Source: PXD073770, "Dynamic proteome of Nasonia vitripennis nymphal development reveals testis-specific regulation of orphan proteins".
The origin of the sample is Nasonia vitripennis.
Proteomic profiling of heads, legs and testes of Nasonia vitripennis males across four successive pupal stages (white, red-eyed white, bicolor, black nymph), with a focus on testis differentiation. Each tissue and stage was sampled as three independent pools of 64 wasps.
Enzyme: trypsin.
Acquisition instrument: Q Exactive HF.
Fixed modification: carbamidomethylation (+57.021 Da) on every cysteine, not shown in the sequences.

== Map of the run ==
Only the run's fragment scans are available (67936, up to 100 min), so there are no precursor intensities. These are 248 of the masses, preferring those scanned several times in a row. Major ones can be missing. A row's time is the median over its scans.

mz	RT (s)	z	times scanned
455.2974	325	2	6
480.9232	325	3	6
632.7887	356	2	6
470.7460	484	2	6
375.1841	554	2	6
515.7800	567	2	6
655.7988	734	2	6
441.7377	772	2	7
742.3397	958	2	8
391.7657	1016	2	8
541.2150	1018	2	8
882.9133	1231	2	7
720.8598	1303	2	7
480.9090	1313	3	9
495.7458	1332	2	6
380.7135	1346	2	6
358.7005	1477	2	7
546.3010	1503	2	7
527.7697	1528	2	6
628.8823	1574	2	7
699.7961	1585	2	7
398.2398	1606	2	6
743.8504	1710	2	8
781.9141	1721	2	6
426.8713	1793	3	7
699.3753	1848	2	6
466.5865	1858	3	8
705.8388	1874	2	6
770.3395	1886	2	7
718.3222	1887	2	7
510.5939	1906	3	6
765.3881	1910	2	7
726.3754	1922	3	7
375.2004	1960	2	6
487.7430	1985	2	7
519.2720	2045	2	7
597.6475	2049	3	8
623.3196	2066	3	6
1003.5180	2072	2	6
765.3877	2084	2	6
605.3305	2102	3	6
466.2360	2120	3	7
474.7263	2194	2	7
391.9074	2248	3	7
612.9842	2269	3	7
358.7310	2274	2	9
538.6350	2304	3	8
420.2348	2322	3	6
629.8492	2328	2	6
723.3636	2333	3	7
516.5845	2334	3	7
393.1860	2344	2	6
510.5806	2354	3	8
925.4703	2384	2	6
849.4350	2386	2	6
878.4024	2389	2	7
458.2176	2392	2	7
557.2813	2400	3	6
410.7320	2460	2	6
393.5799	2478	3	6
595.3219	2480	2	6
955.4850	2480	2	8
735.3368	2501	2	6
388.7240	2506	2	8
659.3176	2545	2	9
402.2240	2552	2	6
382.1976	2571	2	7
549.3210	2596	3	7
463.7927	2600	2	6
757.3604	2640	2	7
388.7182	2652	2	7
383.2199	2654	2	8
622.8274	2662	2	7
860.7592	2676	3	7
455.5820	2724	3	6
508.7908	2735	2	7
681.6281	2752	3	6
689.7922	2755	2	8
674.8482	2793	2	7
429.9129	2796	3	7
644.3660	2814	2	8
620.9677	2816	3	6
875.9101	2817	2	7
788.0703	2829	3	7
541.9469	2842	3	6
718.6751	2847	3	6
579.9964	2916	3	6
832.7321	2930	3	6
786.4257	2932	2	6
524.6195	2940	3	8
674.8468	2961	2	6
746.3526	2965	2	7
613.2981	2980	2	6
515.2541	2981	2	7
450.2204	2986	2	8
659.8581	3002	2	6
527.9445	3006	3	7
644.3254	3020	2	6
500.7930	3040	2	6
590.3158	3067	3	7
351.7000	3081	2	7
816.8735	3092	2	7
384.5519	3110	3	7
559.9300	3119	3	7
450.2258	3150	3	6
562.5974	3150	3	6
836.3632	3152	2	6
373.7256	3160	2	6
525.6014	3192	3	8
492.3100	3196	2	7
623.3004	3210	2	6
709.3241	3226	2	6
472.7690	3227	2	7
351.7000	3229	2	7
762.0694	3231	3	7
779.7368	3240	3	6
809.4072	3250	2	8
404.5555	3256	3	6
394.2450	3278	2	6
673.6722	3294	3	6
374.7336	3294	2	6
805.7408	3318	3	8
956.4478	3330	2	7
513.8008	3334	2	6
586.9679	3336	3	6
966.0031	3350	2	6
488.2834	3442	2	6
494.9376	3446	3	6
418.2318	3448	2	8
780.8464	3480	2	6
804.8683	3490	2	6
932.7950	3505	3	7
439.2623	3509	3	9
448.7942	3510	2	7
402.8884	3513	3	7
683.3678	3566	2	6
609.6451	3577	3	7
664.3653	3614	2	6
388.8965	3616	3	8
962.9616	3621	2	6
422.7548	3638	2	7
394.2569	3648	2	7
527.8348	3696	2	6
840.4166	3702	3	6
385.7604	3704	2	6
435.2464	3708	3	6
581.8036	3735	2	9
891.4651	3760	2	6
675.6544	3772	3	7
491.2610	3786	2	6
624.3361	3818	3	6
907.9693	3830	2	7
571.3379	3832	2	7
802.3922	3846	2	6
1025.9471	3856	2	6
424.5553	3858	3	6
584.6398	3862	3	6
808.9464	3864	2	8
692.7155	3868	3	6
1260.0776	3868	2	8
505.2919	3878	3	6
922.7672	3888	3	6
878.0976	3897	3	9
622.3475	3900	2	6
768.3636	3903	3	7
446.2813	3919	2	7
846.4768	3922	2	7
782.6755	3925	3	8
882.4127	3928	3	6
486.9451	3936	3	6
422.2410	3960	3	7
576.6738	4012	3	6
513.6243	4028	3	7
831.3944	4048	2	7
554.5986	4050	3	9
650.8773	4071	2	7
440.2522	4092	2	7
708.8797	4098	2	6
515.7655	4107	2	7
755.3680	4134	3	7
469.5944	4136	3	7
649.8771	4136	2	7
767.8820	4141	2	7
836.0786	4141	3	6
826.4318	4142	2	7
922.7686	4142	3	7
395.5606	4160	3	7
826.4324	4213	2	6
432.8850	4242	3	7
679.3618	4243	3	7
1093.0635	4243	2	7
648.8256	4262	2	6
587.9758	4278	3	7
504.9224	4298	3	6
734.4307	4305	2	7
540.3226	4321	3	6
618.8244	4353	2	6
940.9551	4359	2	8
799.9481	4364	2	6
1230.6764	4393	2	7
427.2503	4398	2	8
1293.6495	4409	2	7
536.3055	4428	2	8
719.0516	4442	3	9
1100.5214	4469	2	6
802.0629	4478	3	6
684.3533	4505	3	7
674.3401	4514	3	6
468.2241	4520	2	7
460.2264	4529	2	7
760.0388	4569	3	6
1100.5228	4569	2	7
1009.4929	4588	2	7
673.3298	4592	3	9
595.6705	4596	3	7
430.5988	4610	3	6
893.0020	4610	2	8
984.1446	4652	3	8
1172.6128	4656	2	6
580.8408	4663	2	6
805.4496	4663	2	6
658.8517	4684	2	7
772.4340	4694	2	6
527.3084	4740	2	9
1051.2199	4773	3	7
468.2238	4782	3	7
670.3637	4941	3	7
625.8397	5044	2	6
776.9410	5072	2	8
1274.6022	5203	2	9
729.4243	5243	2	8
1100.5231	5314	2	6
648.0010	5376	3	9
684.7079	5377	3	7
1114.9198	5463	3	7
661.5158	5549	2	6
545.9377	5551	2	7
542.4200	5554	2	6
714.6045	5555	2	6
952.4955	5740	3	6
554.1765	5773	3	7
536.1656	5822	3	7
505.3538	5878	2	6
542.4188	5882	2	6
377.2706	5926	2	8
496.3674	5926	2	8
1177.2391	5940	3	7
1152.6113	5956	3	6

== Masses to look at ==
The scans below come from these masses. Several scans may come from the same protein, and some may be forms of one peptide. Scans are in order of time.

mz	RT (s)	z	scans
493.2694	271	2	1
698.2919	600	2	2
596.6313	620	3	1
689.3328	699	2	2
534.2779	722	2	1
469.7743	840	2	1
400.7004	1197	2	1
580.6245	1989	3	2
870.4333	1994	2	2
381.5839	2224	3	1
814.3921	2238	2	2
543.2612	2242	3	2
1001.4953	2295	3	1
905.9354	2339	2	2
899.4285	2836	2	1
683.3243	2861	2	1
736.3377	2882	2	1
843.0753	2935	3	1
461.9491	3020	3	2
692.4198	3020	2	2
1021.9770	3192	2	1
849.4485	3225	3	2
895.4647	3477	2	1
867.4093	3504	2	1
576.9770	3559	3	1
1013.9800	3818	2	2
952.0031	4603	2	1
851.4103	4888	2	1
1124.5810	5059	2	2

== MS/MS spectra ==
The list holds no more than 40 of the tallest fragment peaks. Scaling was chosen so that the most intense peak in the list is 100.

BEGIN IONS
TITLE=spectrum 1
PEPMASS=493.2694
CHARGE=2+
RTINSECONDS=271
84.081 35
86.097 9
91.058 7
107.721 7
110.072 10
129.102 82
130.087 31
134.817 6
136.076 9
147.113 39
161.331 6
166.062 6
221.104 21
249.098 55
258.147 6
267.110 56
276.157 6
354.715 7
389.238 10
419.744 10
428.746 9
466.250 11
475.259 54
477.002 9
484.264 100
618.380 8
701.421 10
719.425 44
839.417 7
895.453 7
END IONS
Call: EHTTKLEK [0.99]
Annotation: immonium K-NH3 (84.081), immonium L/I (86.097), immonium H (110.072), y1-H2O (129.102), y1-NH3 (130.087), y1 (147.113), b2-H2O (249.098), y2-H2O (258.147), b2 (267.110), y2 (276.157), y3 (389.238), y7-H2O(2+) (419.744), y7(2+) (428.746), p-H2O(2+) (484.264), y5 (618.380), y6-H2O (701.421), y6 (719.425), b7 (839.417)

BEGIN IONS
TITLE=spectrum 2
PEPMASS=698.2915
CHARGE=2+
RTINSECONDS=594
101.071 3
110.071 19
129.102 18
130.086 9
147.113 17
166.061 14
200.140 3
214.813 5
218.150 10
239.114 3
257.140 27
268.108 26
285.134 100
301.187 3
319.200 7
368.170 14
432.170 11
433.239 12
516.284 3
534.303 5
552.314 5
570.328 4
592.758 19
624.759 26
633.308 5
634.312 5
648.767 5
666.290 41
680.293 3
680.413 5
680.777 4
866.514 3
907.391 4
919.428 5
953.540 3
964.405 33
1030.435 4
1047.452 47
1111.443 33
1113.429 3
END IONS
Call: FHM(ox)GNCAENTAK [0.99]
Annotation: immonium H (110.071), y1-H2O (129.102), y1-NH3 (130.086), y1 (147.113), y2-H2O (200.140), y2 (218.150), a2 (257.140), b2 (285.134), y3-H2O (301.187), y3 (319.200), b3-CH4SO (368.170), b3 (432.170), y4 (433.239), y11-CH4SO(2+) (592.758), y11(2+) (624.759), y6 (633.308), p-CH4SO(2+) (666.290), y8 (907.391), y9 (964.405), y10-CH4SO (1047.452), y10 (1111.443)

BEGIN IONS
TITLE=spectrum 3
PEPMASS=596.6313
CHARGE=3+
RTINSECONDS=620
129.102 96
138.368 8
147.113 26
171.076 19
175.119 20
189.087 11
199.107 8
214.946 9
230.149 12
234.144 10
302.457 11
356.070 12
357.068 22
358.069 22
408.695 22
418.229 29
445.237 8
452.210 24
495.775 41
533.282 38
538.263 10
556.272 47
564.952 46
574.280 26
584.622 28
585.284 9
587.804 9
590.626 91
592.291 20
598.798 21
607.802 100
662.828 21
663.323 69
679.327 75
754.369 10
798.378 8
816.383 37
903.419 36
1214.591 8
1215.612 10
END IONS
Call: ESTKQPTISHSSSPSSK [0.99]
Annotation: y1-H2O (129.102), y1 (147.113), a2 (189.087), PT internal (199.107), TK internal (230.149), y2 (234.144), y8(2+) (408.695), y4 (418.229), STKQ internal (445.237), y9(2+) (452.210), b5-H2O (556.272), b5 (574.280), p-H2O(3+) (590.626), y6 (592.291), b11(2+) (598.798), y12(2+) (607.802), y13-H2O(2+) (662.828), y13-NH3(2+) (663.323), y7 (679.327), b7-H2O (754.369), y8-H2O (798.378), y8 (816.383), y9 (903.419), y12 (1214.591)

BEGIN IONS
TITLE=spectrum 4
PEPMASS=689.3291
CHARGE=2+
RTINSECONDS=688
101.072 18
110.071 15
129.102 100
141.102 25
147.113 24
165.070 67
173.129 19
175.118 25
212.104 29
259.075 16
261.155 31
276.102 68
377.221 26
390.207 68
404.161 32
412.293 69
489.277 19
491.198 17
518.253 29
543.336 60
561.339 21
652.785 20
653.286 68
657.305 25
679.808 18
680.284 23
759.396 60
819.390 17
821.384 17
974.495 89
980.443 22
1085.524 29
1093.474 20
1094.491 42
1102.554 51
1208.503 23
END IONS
Call: M(ox)QQSQLQQENK [0.90]
Annotation: immonium Q (101.072), y1-H2O (129.102), y1 (147.113), b2-CH4SO (212.104), b2-NH3 (259.075), y2 (261.155), b2 (276.102), b3 (404.161), b4 (491.198), y4 (518.253), y6 (759.396), y8 (974.495), y9-NH3 (1085.524), y9 (1102.554)

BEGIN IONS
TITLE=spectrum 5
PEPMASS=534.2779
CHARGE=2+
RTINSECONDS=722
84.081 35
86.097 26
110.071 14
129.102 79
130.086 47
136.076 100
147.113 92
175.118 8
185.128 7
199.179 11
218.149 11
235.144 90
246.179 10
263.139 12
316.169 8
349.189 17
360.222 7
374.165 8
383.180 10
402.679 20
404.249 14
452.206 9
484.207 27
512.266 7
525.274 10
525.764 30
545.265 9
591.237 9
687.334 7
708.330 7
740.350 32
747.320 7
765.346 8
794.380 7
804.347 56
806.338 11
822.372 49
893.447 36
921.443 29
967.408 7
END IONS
Call: RGETTYGGVK [0.99]
Annotation: immonium K-NH3 (84.081), y1-H2O (129.102), y1-NH3 (130.086), immonium Y (136.076), y1 (147.113), y2 (246.179), y4 (360.222), b7(2+) (383.180), b8-H2O(2+) (402.679), p-H2O(2+) (525.274), p-NH3(2+) (525.764), b5 (545.265), b6 (708.330), b7 (765.346), a8 (794.380), b8 (822.372), y9-H2O (893.447), b9 (921.443)

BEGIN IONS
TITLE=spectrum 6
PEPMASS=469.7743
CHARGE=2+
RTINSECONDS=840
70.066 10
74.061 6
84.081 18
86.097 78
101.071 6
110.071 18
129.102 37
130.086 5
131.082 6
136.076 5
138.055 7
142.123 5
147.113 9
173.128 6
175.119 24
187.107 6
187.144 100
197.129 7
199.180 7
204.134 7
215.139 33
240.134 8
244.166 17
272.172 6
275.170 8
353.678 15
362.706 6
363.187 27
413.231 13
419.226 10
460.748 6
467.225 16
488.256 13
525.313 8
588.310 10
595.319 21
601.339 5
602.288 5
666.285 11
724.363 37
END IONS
Call: LTAQHIAGK [0.99]
Annotation: immonium T (74.061), immonium K-NH3 (84.081), immonium L/I (86.097), immonium Q (101.071), immonium H (110.071), y1-H2O (129.102), y1-NH3 (130.086), y1 (147.113), y2-NH3 (187.107), a2 (187.144), b2-H2O (197.129), y2 (204.134), b2 (215.139), y3 (275.170), y7(2+) (362.706), y8(2+) (413.231), y5 (525.313)

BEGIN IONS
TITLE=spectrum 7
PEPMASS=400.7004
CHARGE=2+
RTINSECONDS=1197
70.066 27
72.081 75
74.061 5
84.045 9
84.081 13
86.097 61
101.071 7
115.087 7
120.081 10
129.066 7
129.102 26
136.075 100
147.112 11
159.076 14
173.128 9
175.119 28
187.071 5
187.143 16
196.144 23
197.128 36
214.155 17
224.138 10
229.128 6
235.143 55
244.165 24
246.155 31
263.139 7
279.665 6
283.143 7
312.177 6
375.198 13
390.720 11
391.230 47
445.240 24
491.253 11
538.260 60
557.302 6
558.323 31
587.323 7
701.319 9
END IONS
Call: no peptide assigned

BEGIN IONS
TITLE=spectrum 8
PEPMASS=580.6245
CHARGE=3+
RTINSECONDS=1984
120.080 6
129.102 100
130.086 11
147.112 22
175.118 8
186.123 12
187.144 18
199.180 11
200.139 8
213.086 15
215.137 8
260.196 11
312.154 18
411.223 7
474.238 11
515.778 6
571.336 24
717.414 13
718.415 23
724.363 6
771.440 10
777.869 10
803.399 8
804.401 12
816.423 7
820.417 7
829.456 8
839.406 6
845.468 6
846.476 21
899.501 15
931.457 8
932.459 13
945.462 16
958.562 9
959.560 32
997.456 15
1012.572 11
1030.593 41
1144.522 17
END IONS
Call: GKPDVVFSADEEYKR [0.90]
Annotation: immonium F (120.080), y1 (175.118), b2 (186.123), y5 (724.363), y13(2+) (777.869), y8 (997.456), y9 (1144.522)

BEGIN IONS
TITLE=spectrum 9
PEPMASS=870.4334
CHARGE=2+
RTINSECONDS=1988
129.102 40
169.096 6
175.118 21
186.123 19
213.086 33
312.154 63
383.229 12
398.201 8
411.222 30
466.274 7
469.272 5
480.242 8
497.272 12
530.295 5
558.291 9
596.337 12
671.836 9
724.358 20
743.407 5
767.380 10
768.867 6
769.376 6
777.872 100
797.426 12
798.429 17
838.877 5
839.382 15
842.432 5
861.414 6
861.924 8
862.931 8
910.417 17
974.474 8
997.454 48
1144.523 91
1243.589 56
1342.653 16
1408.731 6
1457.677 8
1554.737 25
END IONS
The same neutral mass as scan 8, at another charge and at about the same time. Shared peaks include scan 8's b2, y1, y5, y8, y9 and y13(2+).
Call: GKPDVVFSADEEYKR [0.99]
Annotation: b2-NH3 (169.096), y1 (175.118), b2 (186.123), PD internal (213.086), PDV internal (312.154), b4 (398.201), PDVV internal (411.222), y3 (466.274), a5 (469.272), b5-NH3 (480.242), b5 (497.272), PDVVF internal (558.291), b6 (596.337), y11(2+) (671.836), y5 (724.358), b7 (743.407), y13-H2O(2+) (768.867), y13(2+) (777.872), y6 (839.382), p-NH3(2+) (861.924), y7 (910.417), y8 (997.454), y9 (1144.523), y10 (1243.589), y11 (1342.653), y12 (1457.677), y13 (1554.737)

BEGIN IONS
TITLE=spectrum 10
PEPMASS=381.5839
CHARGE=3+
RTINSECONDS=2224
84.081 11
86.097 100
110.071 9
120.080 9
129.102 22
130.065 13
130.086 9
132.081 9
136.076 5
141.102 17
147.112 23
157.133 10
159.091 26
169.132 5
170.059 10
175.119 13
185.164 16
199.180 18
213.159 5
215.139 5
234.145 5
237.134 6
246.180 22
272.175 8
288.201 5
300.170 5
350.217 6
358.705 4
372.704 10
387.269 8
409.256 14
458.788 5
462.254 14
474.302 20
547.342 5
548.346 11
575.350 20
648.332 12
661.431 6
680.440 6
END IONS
Call: IIVHLVHALK [0.90]
Annotation: immonium K-NH3 (84.081), immonium L/I (86.097), immonium H (110.071), y1-H2O (129.102), y1-NH3 (130.086), y1 (147.112), a2 (199.180), IVH internal (350.217), y7(2+) (409.256), y8(2+) (458.788), y6 (680.440)

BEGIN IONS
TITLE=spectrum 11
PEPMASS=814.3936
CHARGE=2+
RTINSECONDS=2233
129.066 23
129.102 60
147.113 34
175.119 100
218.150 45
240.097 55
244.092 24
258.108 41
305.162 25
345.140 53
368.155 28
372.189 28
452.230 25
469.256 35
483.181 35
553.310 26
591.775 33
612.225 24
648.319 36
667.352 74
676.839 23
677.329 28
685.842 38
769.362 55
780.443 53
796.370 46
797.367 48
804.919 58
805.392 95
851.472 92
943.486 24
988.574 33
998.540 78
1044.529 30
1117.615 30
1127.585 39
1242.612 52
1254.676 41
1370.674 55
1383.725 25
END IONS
Call: EQQDEFAINSYKR [0.90]
Annotation: y1 (175.119), b2-H2O (240.097), QD internal (244.092), b2 (258.108), b3-H2O (368.155), b4-H2O (483.181), y4 (553.310), b5-H2O (612.225), y5 (667.352), y11-H2O(2+) (676.839), y11-NH3(2+) (677.329), y11(2+) (685.842), y6 (780.443), p-H2O(2+) (805.392), y7 (851.472), y8 (998.540), y9 (1127.585), y10 (1242.612), y11 (1370.674)

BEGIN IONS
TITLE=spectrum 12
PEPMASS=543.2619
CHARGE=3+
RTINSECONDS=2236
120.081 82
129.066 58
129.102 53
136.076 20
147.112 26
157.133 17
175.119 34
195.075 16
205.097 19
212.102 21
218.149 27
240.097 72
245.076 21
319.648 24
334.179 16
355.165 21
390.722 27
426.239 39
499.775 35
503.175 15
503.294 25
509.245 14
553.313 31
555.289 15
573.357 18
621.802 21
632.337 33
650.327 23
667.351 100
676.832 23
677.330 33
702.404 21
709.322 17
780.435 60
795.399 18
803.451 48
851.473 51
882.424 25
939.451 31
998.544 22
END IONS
Same neutral mass as scan 11, at another charge and at about the same time. Recurring here: that scan's y1, y4, y5, y6, y7 and y8.
Call: EQQDEFAINSYKR [0.99]
Annotation: immonium F (120.081), immonium Y (136.076), y1 (175.119), b2-H2O (240.097), DE internal (245.076), y5(2+) (334.179), y6(2+) (390.722), y7(2+) (426.239), y8(2+) (499.775), y4 (553.313), y9-H2O(2+) (555.289), y5-NH3 (650.327), y5 (667.351), y11-H2O(2+) (676.832), y11-NH3(2+) (677.330), y6 (780.435), y7 (851.473), y8 (998.544)
Looks chimeric with: FGSYESQLR [z=2] - b2 (205.097), y4 (503.294), y5 (632.337), y6 (795.399), y8 (939.451)

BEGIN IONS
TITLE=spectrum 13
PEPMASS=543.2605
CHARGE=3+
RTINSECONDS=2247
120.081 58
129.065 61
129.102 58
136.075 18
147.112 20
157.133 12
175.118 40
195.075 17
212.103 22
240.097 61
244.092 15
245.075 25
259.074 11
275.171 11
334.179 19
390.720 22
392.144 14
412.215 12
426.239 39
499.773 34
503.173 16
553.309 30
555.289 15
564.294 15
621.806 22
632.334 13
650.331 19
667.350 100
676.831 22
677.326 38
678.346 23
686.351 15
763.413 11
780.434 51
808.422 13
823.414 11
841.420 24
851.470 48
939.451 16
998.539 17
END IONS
The same precursor as scan 12 and at about the same time. The peaks in common include scan 12's y5, y5(2+), y6, y6(2+), y7, y7(2+), y8 and y8(2+).
Call: EQQDEFAINSYKR [0.99]
Annotation: immonium F (120.081), immonium Y (136.075), y1 (175.118), b2-H2O (240.097), QD internal (244.092), DE internal (245.075), y5(2+) (334.179), y6(2+) (390.720), DEF internal (392.144), y7(2+) (426.239), y8(2+) (499.773), y4 (553.309), y9-H2O(2+) (555.289), y9(2+) (564.294), y10(2+) (621.806), y5 (667.350), y11-H2O(2+) (676.831), y11-NH3(2+) (677.326), y6-NH3 (763.413), y6 (780.434), y7 (851.470), y8 (998.539)

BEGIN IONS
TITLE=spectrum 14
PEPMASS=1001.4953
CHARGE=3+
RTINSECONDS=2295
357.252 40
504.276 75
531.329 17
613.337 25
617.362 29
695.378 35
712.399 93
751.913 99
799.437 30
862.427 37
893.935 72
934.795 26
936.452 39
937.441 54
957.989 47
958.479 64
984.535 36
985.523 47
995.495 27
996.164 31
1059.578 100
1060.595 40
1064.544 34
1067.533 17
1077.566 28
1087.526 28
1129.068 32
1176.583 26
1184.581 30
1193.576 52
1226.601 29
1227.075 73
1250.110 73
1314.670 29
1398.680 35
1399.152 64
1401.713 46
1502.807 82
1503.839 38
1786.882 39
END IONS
Call: ISSSQLEENVKPSNSPNQSLSEDREVK with an M+1 precursor [0.90]
Annotation: y4 (531.329), y7 (862.427), y16(2+) (893.935), y17(2+) (957.989), y8-NH3 (958.479), p-NH3(3+) (995.495), y19(2+) (1064.544), b10 (1087.526), y20(2+) (1129.068), y21-H2O(2+) (1184.581), y21(2+) (1193.576), b23-H2O(2+) (1227.075), y22(2+) (1250.110), y12 (1401.713), y16 (1786.882)

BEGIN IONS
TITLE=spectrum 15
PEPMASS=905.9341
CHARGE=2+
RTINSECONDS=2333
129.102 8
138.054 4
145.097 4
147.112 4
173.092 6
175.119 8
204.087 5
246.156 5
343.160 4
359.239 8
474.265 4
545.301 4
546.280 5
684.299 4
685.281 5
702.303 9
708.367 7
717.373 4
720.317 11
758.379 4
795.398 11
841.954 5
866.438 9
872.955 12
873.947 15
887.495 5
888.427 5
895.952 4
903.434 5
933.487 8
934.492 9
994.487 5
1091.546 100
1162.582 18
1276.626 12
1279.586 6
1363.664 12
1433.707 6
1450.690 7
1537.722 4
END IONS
Call: TATSSSNAPQASYADIAR [0.99]
Annotation: a2 (145.097), b2 (173.092), y1 (175.119), y2 (246.156), b4-H2O (343.160), y3 (359.239), y4 (474.265), y5 (545.301), y10(2+) (546.280), b8-H2O (702.303), y6 (708.367), b8 (720.317), y7 (795.398), y8 (866.438), y9 (994.487), y10 (1091.546), y11 (1162.582), y12 (1276.626), y13 (1363.664), y14 (1450.690), y15 (1537.722)

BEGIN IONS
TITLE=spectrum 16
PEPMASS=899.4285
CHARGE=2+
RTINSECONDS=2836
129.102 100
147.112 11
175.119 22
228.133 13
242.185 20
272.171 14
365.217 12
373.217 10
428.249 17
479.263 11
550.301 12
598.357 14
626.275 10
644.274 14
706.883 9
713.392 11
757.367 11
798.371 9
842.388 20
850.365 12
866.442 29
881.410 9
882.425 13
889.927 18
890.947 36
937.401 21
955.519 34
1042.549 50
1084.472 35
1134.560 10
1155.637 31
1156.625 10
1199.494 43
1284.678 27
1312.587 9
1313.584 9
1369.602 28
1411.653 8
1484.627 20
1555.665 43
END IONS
Call: LKADGIDFSTCSETPR with an M+1 precursor [0.99]
Annotation: y1 (175.119), b2 (242.185), y2 (272.171), y3 (373.217), b4 (428.249), b6 (598.357), y15(2+) (842.388), y7 (850.365), p-H2O(2+) (889.927), y8 (937.401), y9 (1084.472), y10 (1199.494), y11 (1312.587), y11 isotope (1313.584), y12 (1369.602), y13 (1484.627), y14 (1555.665)

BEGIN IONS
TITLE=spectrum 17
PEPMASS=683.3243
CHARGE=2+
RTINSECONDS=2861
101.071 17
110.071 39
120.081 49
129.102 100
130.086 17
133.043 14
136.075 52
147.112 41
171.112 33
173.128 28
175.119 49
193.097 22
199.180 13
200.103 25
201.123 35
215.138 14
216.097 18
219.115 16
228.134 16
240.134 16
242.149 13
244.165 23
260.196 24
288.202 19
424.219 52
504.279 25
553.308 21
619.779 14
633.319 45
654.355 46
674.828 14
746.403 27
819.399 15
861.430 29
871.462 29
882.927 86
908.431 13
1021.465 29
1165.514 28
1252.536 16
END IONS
Call: LSGSCDIESELR [0.90]
Annotation: immonium C(cam) (133.043), a2 (173.128), y1 (175.119), b2 (201.123), b3-H2O (240.134), y2 (288.202), y4 (504.279), y5 (633.319), y6 (746.403), y7 (861.430), y8 (1021.465), y10 (1165.514), y11 (1252.536)

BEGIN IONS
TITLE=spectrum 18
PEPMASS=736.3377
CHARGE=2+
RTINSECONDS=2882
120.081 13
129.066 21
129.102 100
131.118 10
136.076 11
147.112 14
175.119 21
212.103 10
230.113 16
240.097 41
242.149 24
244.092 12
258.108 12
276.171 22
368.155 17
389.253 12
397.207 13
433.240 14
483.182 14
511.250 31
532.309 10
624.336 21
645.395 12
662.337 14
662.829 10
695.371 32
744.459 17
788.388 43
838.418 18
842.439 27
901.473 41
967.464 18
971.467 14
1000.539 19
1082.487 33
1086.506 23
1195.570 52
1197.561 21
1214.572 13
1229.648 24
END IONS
Against scan 13, the neutral mass is about 156.10 Da lighter. Shifted by that mass: that scan's y4 to 397.207 (y3 here), y5 to 511.250 (y4 here), y6 to 624.336 (y5 here), y7 to 695.371 (y6 here), y8 to 842.439 (y7 here).
Call: EQQDEFAINSYK [0.99]
Annotation: immonium F (120.081), y1-H2O (129.102), immonium Y (136.076), y1 (147.112), a2 (230.113), b2-H2O (240.097), b2 (258.108), b3-H2O (368.155), y3 (397.207), b4-H2O (483.182), y4 (511.250), y5 (624.336), y6 (695.371), y7 (842.439), y9 (1086.506), y10 (1214.572)
Looks chimeric with: FKLDESYYLHR [z=2] - y1 (175.119), b2 (276.171), b3 (389.253), y6 (838.418), y7 (967.464), y8 (1082.487), y9 (1195.570)

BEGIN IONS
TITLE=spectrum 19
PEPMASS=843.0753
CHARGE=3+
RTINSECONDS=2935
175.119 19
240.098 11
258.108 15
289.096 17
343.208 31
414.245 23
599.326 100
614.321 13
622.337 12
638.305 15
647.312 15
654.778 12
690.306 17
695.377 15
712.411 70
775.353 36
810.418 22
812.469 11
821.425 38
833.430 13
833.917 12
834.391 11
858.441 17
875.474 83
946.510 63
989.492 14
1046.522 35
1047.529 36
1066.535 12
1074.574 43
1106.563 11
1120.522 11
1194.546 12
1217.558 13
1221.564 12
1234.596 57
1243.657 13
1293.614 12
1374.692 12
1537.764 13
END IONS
Call: EQVKEVYM(ox)GNVCQAYLGQAPAR [0.99]
Annotation: y1 (175.119), b2-H2O (240.098), b2 (258.108), CQ internal (289.096), y3 (343.208), y4 (414.245), y6 (599.326), b5 (614.321), b11-H2O(2+) (638.305), b11(2+) (647.312), b6-H2O (695.377), y7 (712.411), b7-H2O (858.441), y8 (875.474), y9 (946.510), y10 (1074.574), b10 (1194.546), y11 (1234.596), b11 (1293.614)

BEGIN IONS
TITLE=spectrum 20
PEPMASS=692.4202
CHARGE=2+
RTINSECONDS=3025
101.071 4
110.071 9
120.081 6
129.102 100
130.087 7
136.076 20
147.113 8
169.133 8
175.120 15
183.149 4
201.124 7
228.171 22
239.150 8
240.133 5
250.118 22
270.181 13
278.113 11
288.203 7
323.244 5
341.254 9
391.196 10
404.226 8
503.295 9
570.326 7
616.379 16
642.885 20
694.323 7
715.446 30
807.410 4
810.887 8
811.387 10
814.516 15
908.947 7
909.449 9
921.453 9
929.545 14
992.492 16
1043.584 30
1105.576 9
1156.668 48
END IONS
Call: VKLNDVVIVSAAR [0.99]
Annotation: y1 (175.120), b2 (228.171), b3-H2O (323.244), b3 (341.254), y4 (404.226), y5 (503.295), b5 (570.326), y6 (616.379), y12(2+) (642.885), y7 (715.446), y8 (814.516), y9 (929.545), y10 (1043.584), y11 (1156.668)

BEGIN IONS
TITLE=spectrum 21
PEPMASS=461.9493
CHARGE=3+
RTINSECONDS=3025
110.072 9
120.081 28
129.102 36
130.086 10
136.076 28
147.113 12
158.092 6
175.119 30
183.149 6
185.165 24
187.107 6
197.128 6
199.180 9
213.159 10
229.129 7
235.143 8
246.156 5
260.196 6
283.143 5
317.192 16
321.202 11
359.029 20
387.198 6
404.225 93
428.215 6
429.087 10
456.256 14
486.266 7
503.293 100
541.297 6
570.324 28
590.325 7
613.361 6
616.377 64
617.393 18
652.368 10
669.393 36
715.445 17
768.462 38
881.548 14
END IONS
The same neutral mass as scan 20, in a different charge state and at about the same time. Shared peaks include that scan's b5, y1, y4, y5, y6 and y7.
Call: VKLNDVVIVSAAR [0.95]
Annotation: y1-NH3 (158.092), y1 (175.119), VI-CO internal (185.165), VS internal (187.107), VI internal (213.159), y2-NH3 (229.129), y2 (246.156), y3 (317.192), y4-NH3 (387.198), y4 (404.225), NDVV internal (428.215), y5-NH3 (486.266), y5 (503.293), b5 (570.324), y6 (616.377), b6-NH3 (652.368), b6 (669.393), y7 (715.445), b7 (768.462), b8 (881.548)

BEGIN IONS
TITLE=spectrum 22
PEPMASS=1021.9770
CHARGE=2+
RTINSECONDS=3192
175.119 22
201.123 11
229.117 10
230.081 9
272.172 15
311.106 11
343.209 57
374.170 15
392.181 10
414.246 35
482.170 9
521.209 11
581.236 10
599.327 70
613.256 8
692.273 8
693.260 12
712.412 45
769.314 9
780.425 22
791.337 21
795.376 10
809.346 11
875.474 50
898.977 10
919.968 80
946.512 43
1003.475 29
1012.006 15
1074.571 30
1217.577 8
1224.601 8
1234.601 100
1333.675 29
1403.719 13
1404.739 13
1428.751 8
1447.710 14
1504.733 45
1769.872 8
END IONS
Relative to scan 19, the neutral mass is about 484.26 Da lighter. Recurring here: scan 19's y3, y4, y6, y7, y8, y9, y10 and y11. Moved by the same mass: that scan's b11 to 809.346 (b7 here).
Call: EVYM(ox)GNVCQAYLGQAPAR [0.99]
Annotation: y1 (175.119), a2 (201.123), b2 (229.117), YM(ox) internal (311.106), y3 (343.209), b3-H2O (374.170), b3 (392.181), y4 (414.246), YM(ox)GN internal (482.170), b4-H2O (521.209), y6 (599.327), b6-H2O (692.273), b6-NH3 (693.260), y7 (712.412), b7-H2O (791.337), b7 (809.346), y8 (875.474), y9 (946.512), y10 (1074.571), y11-NH3 (1217.577), y11 (1234.601), y12 (1333.675), y13 (1447.710), y14 (1504.733)

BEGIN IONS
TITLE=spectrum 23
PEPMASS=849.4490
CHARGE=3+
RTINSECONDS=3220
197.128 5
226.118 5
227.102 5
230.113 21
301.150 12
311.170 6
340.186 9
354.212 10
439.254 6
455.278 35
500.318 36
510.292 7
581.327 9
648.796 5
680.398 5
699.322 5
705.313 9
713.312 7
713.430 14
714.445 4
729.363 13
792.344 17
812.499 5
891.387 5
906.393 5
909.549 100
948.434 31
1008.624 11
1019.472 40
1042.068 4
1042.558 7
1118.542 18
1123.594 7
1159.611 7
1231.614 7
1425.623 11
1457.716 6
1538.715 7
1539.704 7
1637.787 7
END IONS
Call: SAAAYEQNAFKDELVPVNVPQKK [0.99]
Annotation: VP internal (197.128), PQ internal (226.118), b3 (230.113), b4 (301.150), PVN internal (311.170), PQK internal (354.212), ELVP internal (439.254), y8(2+) (455.278), y4 (500.318), b12(2+) (648.796), b13(2+) (713.312), y6 (713.430), y7 (812.499), b9 (906.393), y8 (909.549), y9 (1008.624), y18(2+) (1042.068), y19(2+) (1123.594), b13 (1425.623), b14 (1538.715), b15 (1637.787)

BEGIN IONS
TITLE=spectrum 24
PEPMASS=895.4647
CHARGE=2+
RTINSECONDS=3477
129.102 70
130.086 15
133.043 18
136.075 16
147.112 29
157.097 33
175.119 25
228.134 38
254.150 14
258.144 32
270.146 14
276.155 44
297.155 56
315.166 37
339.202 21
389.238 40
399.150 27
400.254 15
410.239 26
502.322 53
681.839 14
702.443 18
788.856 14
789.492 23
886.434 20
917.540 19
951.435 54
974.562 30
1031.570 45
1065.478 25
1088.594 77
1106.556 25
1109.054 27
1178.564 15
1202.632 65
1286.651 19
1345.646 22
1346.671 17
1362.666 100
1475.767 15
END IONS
Call: GVASICNGGGGASSILIEK [0.90]
Annotation: a2 (129.102), y1-NH3 (130.086), immonium C(cam) (133.043), y1 (147.112), b2 (157.097), b3 (228.134), y2-H2O (258.144), y2 (276.155), b4-H2O (297.155), b4 (315.166), y3 (389.238), b5-H2O (410.239), y4 (502.322), y14(2+) (681.839), y6 (702.443), y11 (1031.570), y12 (1088.594), y13 (1202.632), y14-NH3 (1345.646), y14 (1362.666)

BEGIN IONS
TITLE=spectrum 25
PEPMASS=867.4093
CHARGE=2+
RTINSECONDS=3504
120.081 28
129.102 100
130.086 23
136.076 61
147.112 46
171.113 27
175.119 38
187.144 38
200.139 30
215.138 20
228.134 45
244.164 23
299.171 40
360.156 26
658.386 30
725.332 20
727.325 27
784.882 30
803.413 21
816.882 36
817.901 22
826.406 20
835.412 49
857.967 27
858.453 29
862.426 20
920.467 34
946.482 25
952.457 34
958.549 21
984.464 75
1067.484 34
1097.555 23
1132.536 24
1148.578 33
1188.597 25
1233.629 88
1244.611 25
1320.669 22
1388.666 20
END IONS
Call: TPM(ox)GSFLGSLSSM(ox)SATK [0.90]
Annotation: immonium F (120.081), y1-H2O (129.102), y1-NH3 (130.086), y1 (147.112), a2 (171.113), y7 (727.325), y16-CH4SO(2+) (784.882), y16(2+) (816.882), p-CH4SO(2+) (835.412), y10-CH4SO (920.467), y10 (984.464), y11 (1097.555), y12 (1244.611), y14 (1388.666)

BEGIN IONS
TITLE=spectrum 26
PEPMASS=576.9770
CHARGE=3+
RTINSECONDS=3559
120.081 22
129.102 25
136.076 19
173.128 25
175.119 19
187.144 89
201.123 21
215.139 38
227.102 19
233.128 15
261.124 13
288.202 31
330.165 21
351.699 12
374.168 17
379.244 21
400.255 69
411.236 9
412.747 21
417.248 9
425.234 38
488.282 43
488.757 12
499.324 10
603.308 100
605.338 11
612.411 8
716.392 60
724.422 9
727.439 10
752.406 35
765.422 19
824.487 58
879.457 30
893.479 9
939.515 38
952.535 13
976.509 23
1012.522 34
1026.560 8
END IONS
Call: unknown
Part of the spectrum fits: KLHPEFPYIDAEIR [z=3] - y1 (175.119), y2 (288.202), b3 (379.244), y3 (417.248), y4 (488.282), y5 (603.308), b5 (605.338), y6 (716.392), b6 (752.406), y7 (879.457), y8 (976.509), b8 (1012.522)

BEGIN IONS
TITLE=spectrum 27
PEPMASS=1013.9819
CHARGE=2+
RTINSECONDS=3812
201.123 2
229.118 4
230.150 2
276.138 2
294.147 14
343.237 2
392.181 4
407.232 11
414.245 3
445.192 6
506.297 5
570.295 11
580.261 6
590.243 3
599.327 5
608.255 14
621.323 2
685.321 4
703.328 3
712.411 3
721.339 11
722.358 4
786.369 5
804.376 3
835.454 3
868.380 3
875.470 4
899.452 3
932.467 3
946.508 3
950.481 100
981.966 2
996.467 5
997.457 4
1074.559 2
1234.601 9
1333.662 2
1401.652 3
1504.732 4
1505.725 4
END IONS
Compared with scan 22, the neutral mass is about 15.99 Da lighter. Shared peaks include scan 22's y6, y7, y8, y9, y10, y11, y12 and y14.
Call: EVYMGNVCQAYLGQAPAR [0.99]
Annotation: a2 (201.123), b2 (229.118), b3 (392.181), y4 (414.245), y6 (599.327), y7 (712.411), y8 (875.470), y9 (946.508), y10 (1074.559), y11 (1234.601), y12 (1333.662), y14 (1504.732), y14 isotope (1505.725)

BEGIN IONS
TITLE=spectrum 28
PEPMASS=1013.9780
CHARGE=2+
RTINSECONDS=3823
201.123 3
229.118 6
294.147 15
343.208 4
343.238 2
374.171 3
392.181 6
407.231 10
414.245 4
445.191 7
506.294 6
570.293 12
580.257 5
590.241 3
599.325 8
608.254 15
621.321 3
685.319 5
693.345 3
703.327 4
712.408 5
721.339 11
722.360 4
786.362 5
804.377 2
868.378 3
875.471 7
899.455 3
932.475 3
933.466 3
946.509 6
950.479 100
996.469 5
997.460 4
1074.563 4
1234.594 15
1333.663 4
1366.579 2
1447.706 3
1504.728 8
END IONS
Same precursor as scan 27 and at about the same time. Recurring here: that scan's y6, y7, y8, y9, y10, y11, y12 and y14.
Call: EVYMGNVCQAYLGQAPAR [0.99]
Annotation: a2 (201.123), b2 (229.118), y3 (343.208), b3-H2O (374.171), b3 (392.181), y4 (414.245), y6 (599.325), y7 (712.408), y8 (875.471), y9 (946.509), y10 (1074.563), y11 (1234.594), y12 (1333.663), y13 (1447.706), y14 (1504.728)

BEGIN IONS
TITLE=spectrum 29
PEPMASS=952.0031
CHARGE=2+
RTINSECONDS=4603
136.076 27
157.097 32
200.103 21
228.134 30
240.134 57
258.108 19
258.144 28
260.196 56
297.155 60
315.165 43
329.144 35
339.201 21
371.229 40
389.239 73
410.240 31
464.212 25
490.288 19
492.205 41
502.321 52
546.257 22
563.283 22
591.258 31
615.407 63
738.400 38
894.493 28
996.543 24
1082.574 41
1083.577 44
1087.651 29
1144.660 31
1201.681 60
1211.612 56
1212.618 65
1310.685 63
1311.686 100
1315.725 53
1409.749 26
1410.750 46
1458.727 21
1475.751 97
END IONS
Against scan 24, this peptide measures about 113.08 Da heavier. The peaks in common include that scan's b2, b3 and b4. Moved by the same mass: scan 24's y1 to 260.196 (y2 here), y2 to 389.239 (y3 here), y3 to 502.321 (y4 here), y4 to 615.407 (y5 here), y11 to 1144.660 (y12 here).
Call: GVASICNGGGGASSILIEKL [0.99]
Annotation: b2 (157.097), b3 (228.134), EK-H2O internal (240.134), EK internal (258.144), y2 (260.196), b4-H2O (297.155), b4 (315.165), y3-H2O (371.229), y3 (389.239), b5-H2O (410.240), y4 (502.321), y5 (615.407), y12 (1144.660), y13 (1201.681), y14 (1315.725), y15-NH3 (1458.727), y15 (1475.751)

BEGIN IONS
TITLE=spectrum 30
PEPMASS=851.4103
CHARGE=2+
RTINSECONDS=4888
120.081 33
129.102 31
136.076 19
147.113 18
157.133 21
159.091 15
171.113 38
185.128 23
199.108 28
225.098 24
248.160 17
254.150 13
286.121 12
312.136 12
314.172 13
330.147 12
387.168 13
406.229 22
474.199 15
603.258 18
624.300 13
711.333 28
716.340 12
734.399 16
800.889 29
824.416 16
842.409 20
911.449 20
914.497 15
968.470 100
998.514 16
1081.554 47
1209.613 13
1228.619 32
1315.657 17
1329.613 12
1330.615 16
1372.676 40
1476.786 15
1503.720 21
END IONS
Call: TPMGSFLGSLSSMSATK [0.99]
Annotation: immonium F (120.081), y1-H2O (129.102), y1 (147.113), a2 (171.113), b2 (199.108), y2 (248.160), PMG internal (286.121), b3-H2O (312.136), b3 (330.147), b4 (387.168), y4 (406.229), b5 (474.199), b6-H2O (603.258), y6 (624.300), y7 (711.333), b7-H2O (716.340), y16(2+) (800.889), y8 (824.416), p-H2O(2+) (842.409), y9 (911.449), y10 (968.470), y11 (1081.554), y12 (1228.619), y13 (1315.657), y14 (1372.676), y15 (1503.720)

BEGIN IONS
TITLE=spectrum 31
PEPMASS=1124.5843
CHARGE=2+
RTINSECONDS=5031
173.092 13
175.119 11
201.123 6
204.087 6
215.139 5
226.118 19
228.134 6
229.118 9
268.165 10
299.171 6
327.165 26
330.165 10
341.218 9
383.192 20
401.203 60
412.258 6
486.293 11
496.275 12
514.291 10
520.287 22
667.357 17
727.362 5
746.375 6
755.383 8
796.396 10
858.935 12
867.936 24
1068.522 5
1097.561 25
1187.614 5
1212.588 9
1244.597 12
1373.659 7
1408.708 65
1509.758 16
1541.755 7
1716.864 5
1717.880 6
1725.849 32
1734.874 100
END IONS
Call: ATIDIPQTPVDSTIEFPTFR [0.90]
Annotation: b2 (173.092), y1 (175.119), ID-CO internal (201.123), TI internal (215.139), PQ internal (226.118), ID internal (229.118), b3-H2O (268.165), PQT internal (327.165), TID internal (330.165), b4-H2O (383.192), b4 (401.203), a5 (486.293), b5-H2O (496.275), b5 (514.291), y4 (520.287), y5 (667.357), y13-H2O(2+) (746.375), y13(2+) (755.383), y6 (796.396), y15-H2O(2+) (858.935), y15(2+) (867.936), y9 (1097.561), y10 (1212.588), y12 (1408.708), y13 (1509.758), y15-H2O (1716.864), y15-H2O isotope (1717.880), y15 (1734.874)

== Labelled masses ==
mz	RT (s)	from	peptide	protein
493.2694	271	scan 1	EHTTKLEK	Uncharacterized protein (A0A7M7LVB9)
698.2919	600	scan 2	FHM(ox)GNCAENTAK	acetyl-CoA C-acetyltransferase (A0A7M7Q6S2)
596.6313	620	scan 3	ESTKQPTISHSSSPSSK	Signal transducing adapter molecule 1 (A0A7M7G406)
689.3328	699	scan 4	M(ox)QQSQLQQENK	Uncharacterized protein (A0A7M7LVB9)
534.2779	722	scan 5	RGETTYGGVK	acetyl-CoA C-acetyltransferase (A0A7M7Q6S2)
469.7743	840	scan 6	LTAQHIAGK	Uncharacterized protein (A0A7M7LVB9)
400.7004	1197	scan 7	not assigned	-
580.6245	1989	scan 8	GKPDVVFSADEEYKR	acetyl-CoA C-acetyltransferase (A0A7M7Q6S2)
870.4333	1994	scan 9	GKPDVVFSADEEYKR	acetyl-CoA C-acetyltransferase (A0A7M7Q6S2)
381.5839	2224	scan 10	IIVHLVHALK	acetyl-CoA C-acetyltransferase (A0A7M7Q6S2)
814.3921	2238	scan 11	EQQDEFAINSYKR	acetyl-CoA C-acetyltransferase (A0A7M7Q6S2)
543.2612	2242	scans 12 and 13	EQQDEFAINSYKR	acetyl-CoA C-acetyltransferase (A0A7M7Q6S2)
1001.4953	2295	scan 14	ISSSQLEENVKPSNSPNQSLSEDREVK with an M+1 precursor	Uncharacterized protein (A0A7M7LVB9)
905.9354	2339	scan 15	TATSSSNAPQASYADIAR	Uncharacterized protein (A0A7M7LVB9)
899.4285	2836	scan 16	LKADGIDFSTCSETPR with an M+1 precursor	Signal transducing adapter molecule 1 (A0A7M7G406)
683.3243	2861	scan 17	LSGSCDIESELR	Uncharacterized protein (A0A7M7LVB9)
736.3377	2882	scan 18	EQQDEFAINSYK	acetyl-CoA C-acetyltransferase (A0A7M7Q6S2)
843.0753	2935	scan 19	EQVKEVYM(ox)GNVCQAYLGQAPAR	acetyl-CoA C-acetyltransferase (A0A7M7Q6S2)
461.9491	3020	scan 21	VKLNDVVIVSAAR	acetyl-CoA C-acetyltransferase (A0A7M7Q6S2)
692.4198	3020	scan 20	VKLNDVVIVSAAR	acetyl-CoA C-acetyltransferase (A0A7M7Q6S2)
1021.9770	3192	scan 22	EVYM(ox)GNVCQAYLGQAPAR	acetyl-CoA C-acetyltransferase (A0A7M7Q6S2)
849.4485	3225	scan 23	SAAAYEQNAFKDELVPVNVPQKK	acetyl-CoA C-acetyltransferase (A0A7M7Q6S2)
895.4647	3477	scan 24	GVASICNGGGGASSILIEK	acetyl-CoA C-acetyltransferase (A0A7M7Q6S2)
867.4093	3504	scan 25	TPM(ox)GSFLGSLSSM(ox)SATK	acetyl-CoA C-acetyltransferase (A0A7M7Q6S2)
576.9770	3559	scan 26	not assigned	-
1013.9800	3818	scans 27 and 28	EVYMGNVCQAYLGQAPAR	acetyl-CoA C-acetyltransferase (A0A7M7Q6S2)
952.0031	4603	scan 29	GVASICNGGGGASSILIEKL	acetyl-CoA C-acetyltransferase (A0A7M7Q6S2)
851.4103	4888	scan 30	TPMGSFLGSLSSMSATK	acetyl-CoA C-acetyltransferase (A0A7M7Q6S2)
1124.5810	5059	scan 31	ATIDIPQTPVDSTIEFPTFR	Uncharacterized protein (A0A7M7LVB9)

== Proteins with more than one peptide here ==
- Scans 1, 4, 6, 14, 15, 17 and 31: 7 peptides of Uncharacterized protein (A0A7M7LVB9). These scans cover residues 315-326, 412-439, 489-497, 791-808, 922-932 and 1022-1048 of its 1372 residues.
- Scans 2, 5, 8, 9, 10, 11, 12, 13, 18, 19, 20, 21, 22, 23, 24, 25, 27, 28, 29 and 30: 13 peptides of acetyl-CoA C-acetyltransferase (100117970, A0A7M7Q6S2). These scans cover residues 19-48, 66-87, 147-156, 173-184, 191-241, 377-386 and 391-410 of its 497 residues.
- Scans 3 and 16: 2 peptides of Signal transducing adapter molecule 1 (A0A7M7G406). These scans cover residues 140-155 and 186-202 of its 608 residues.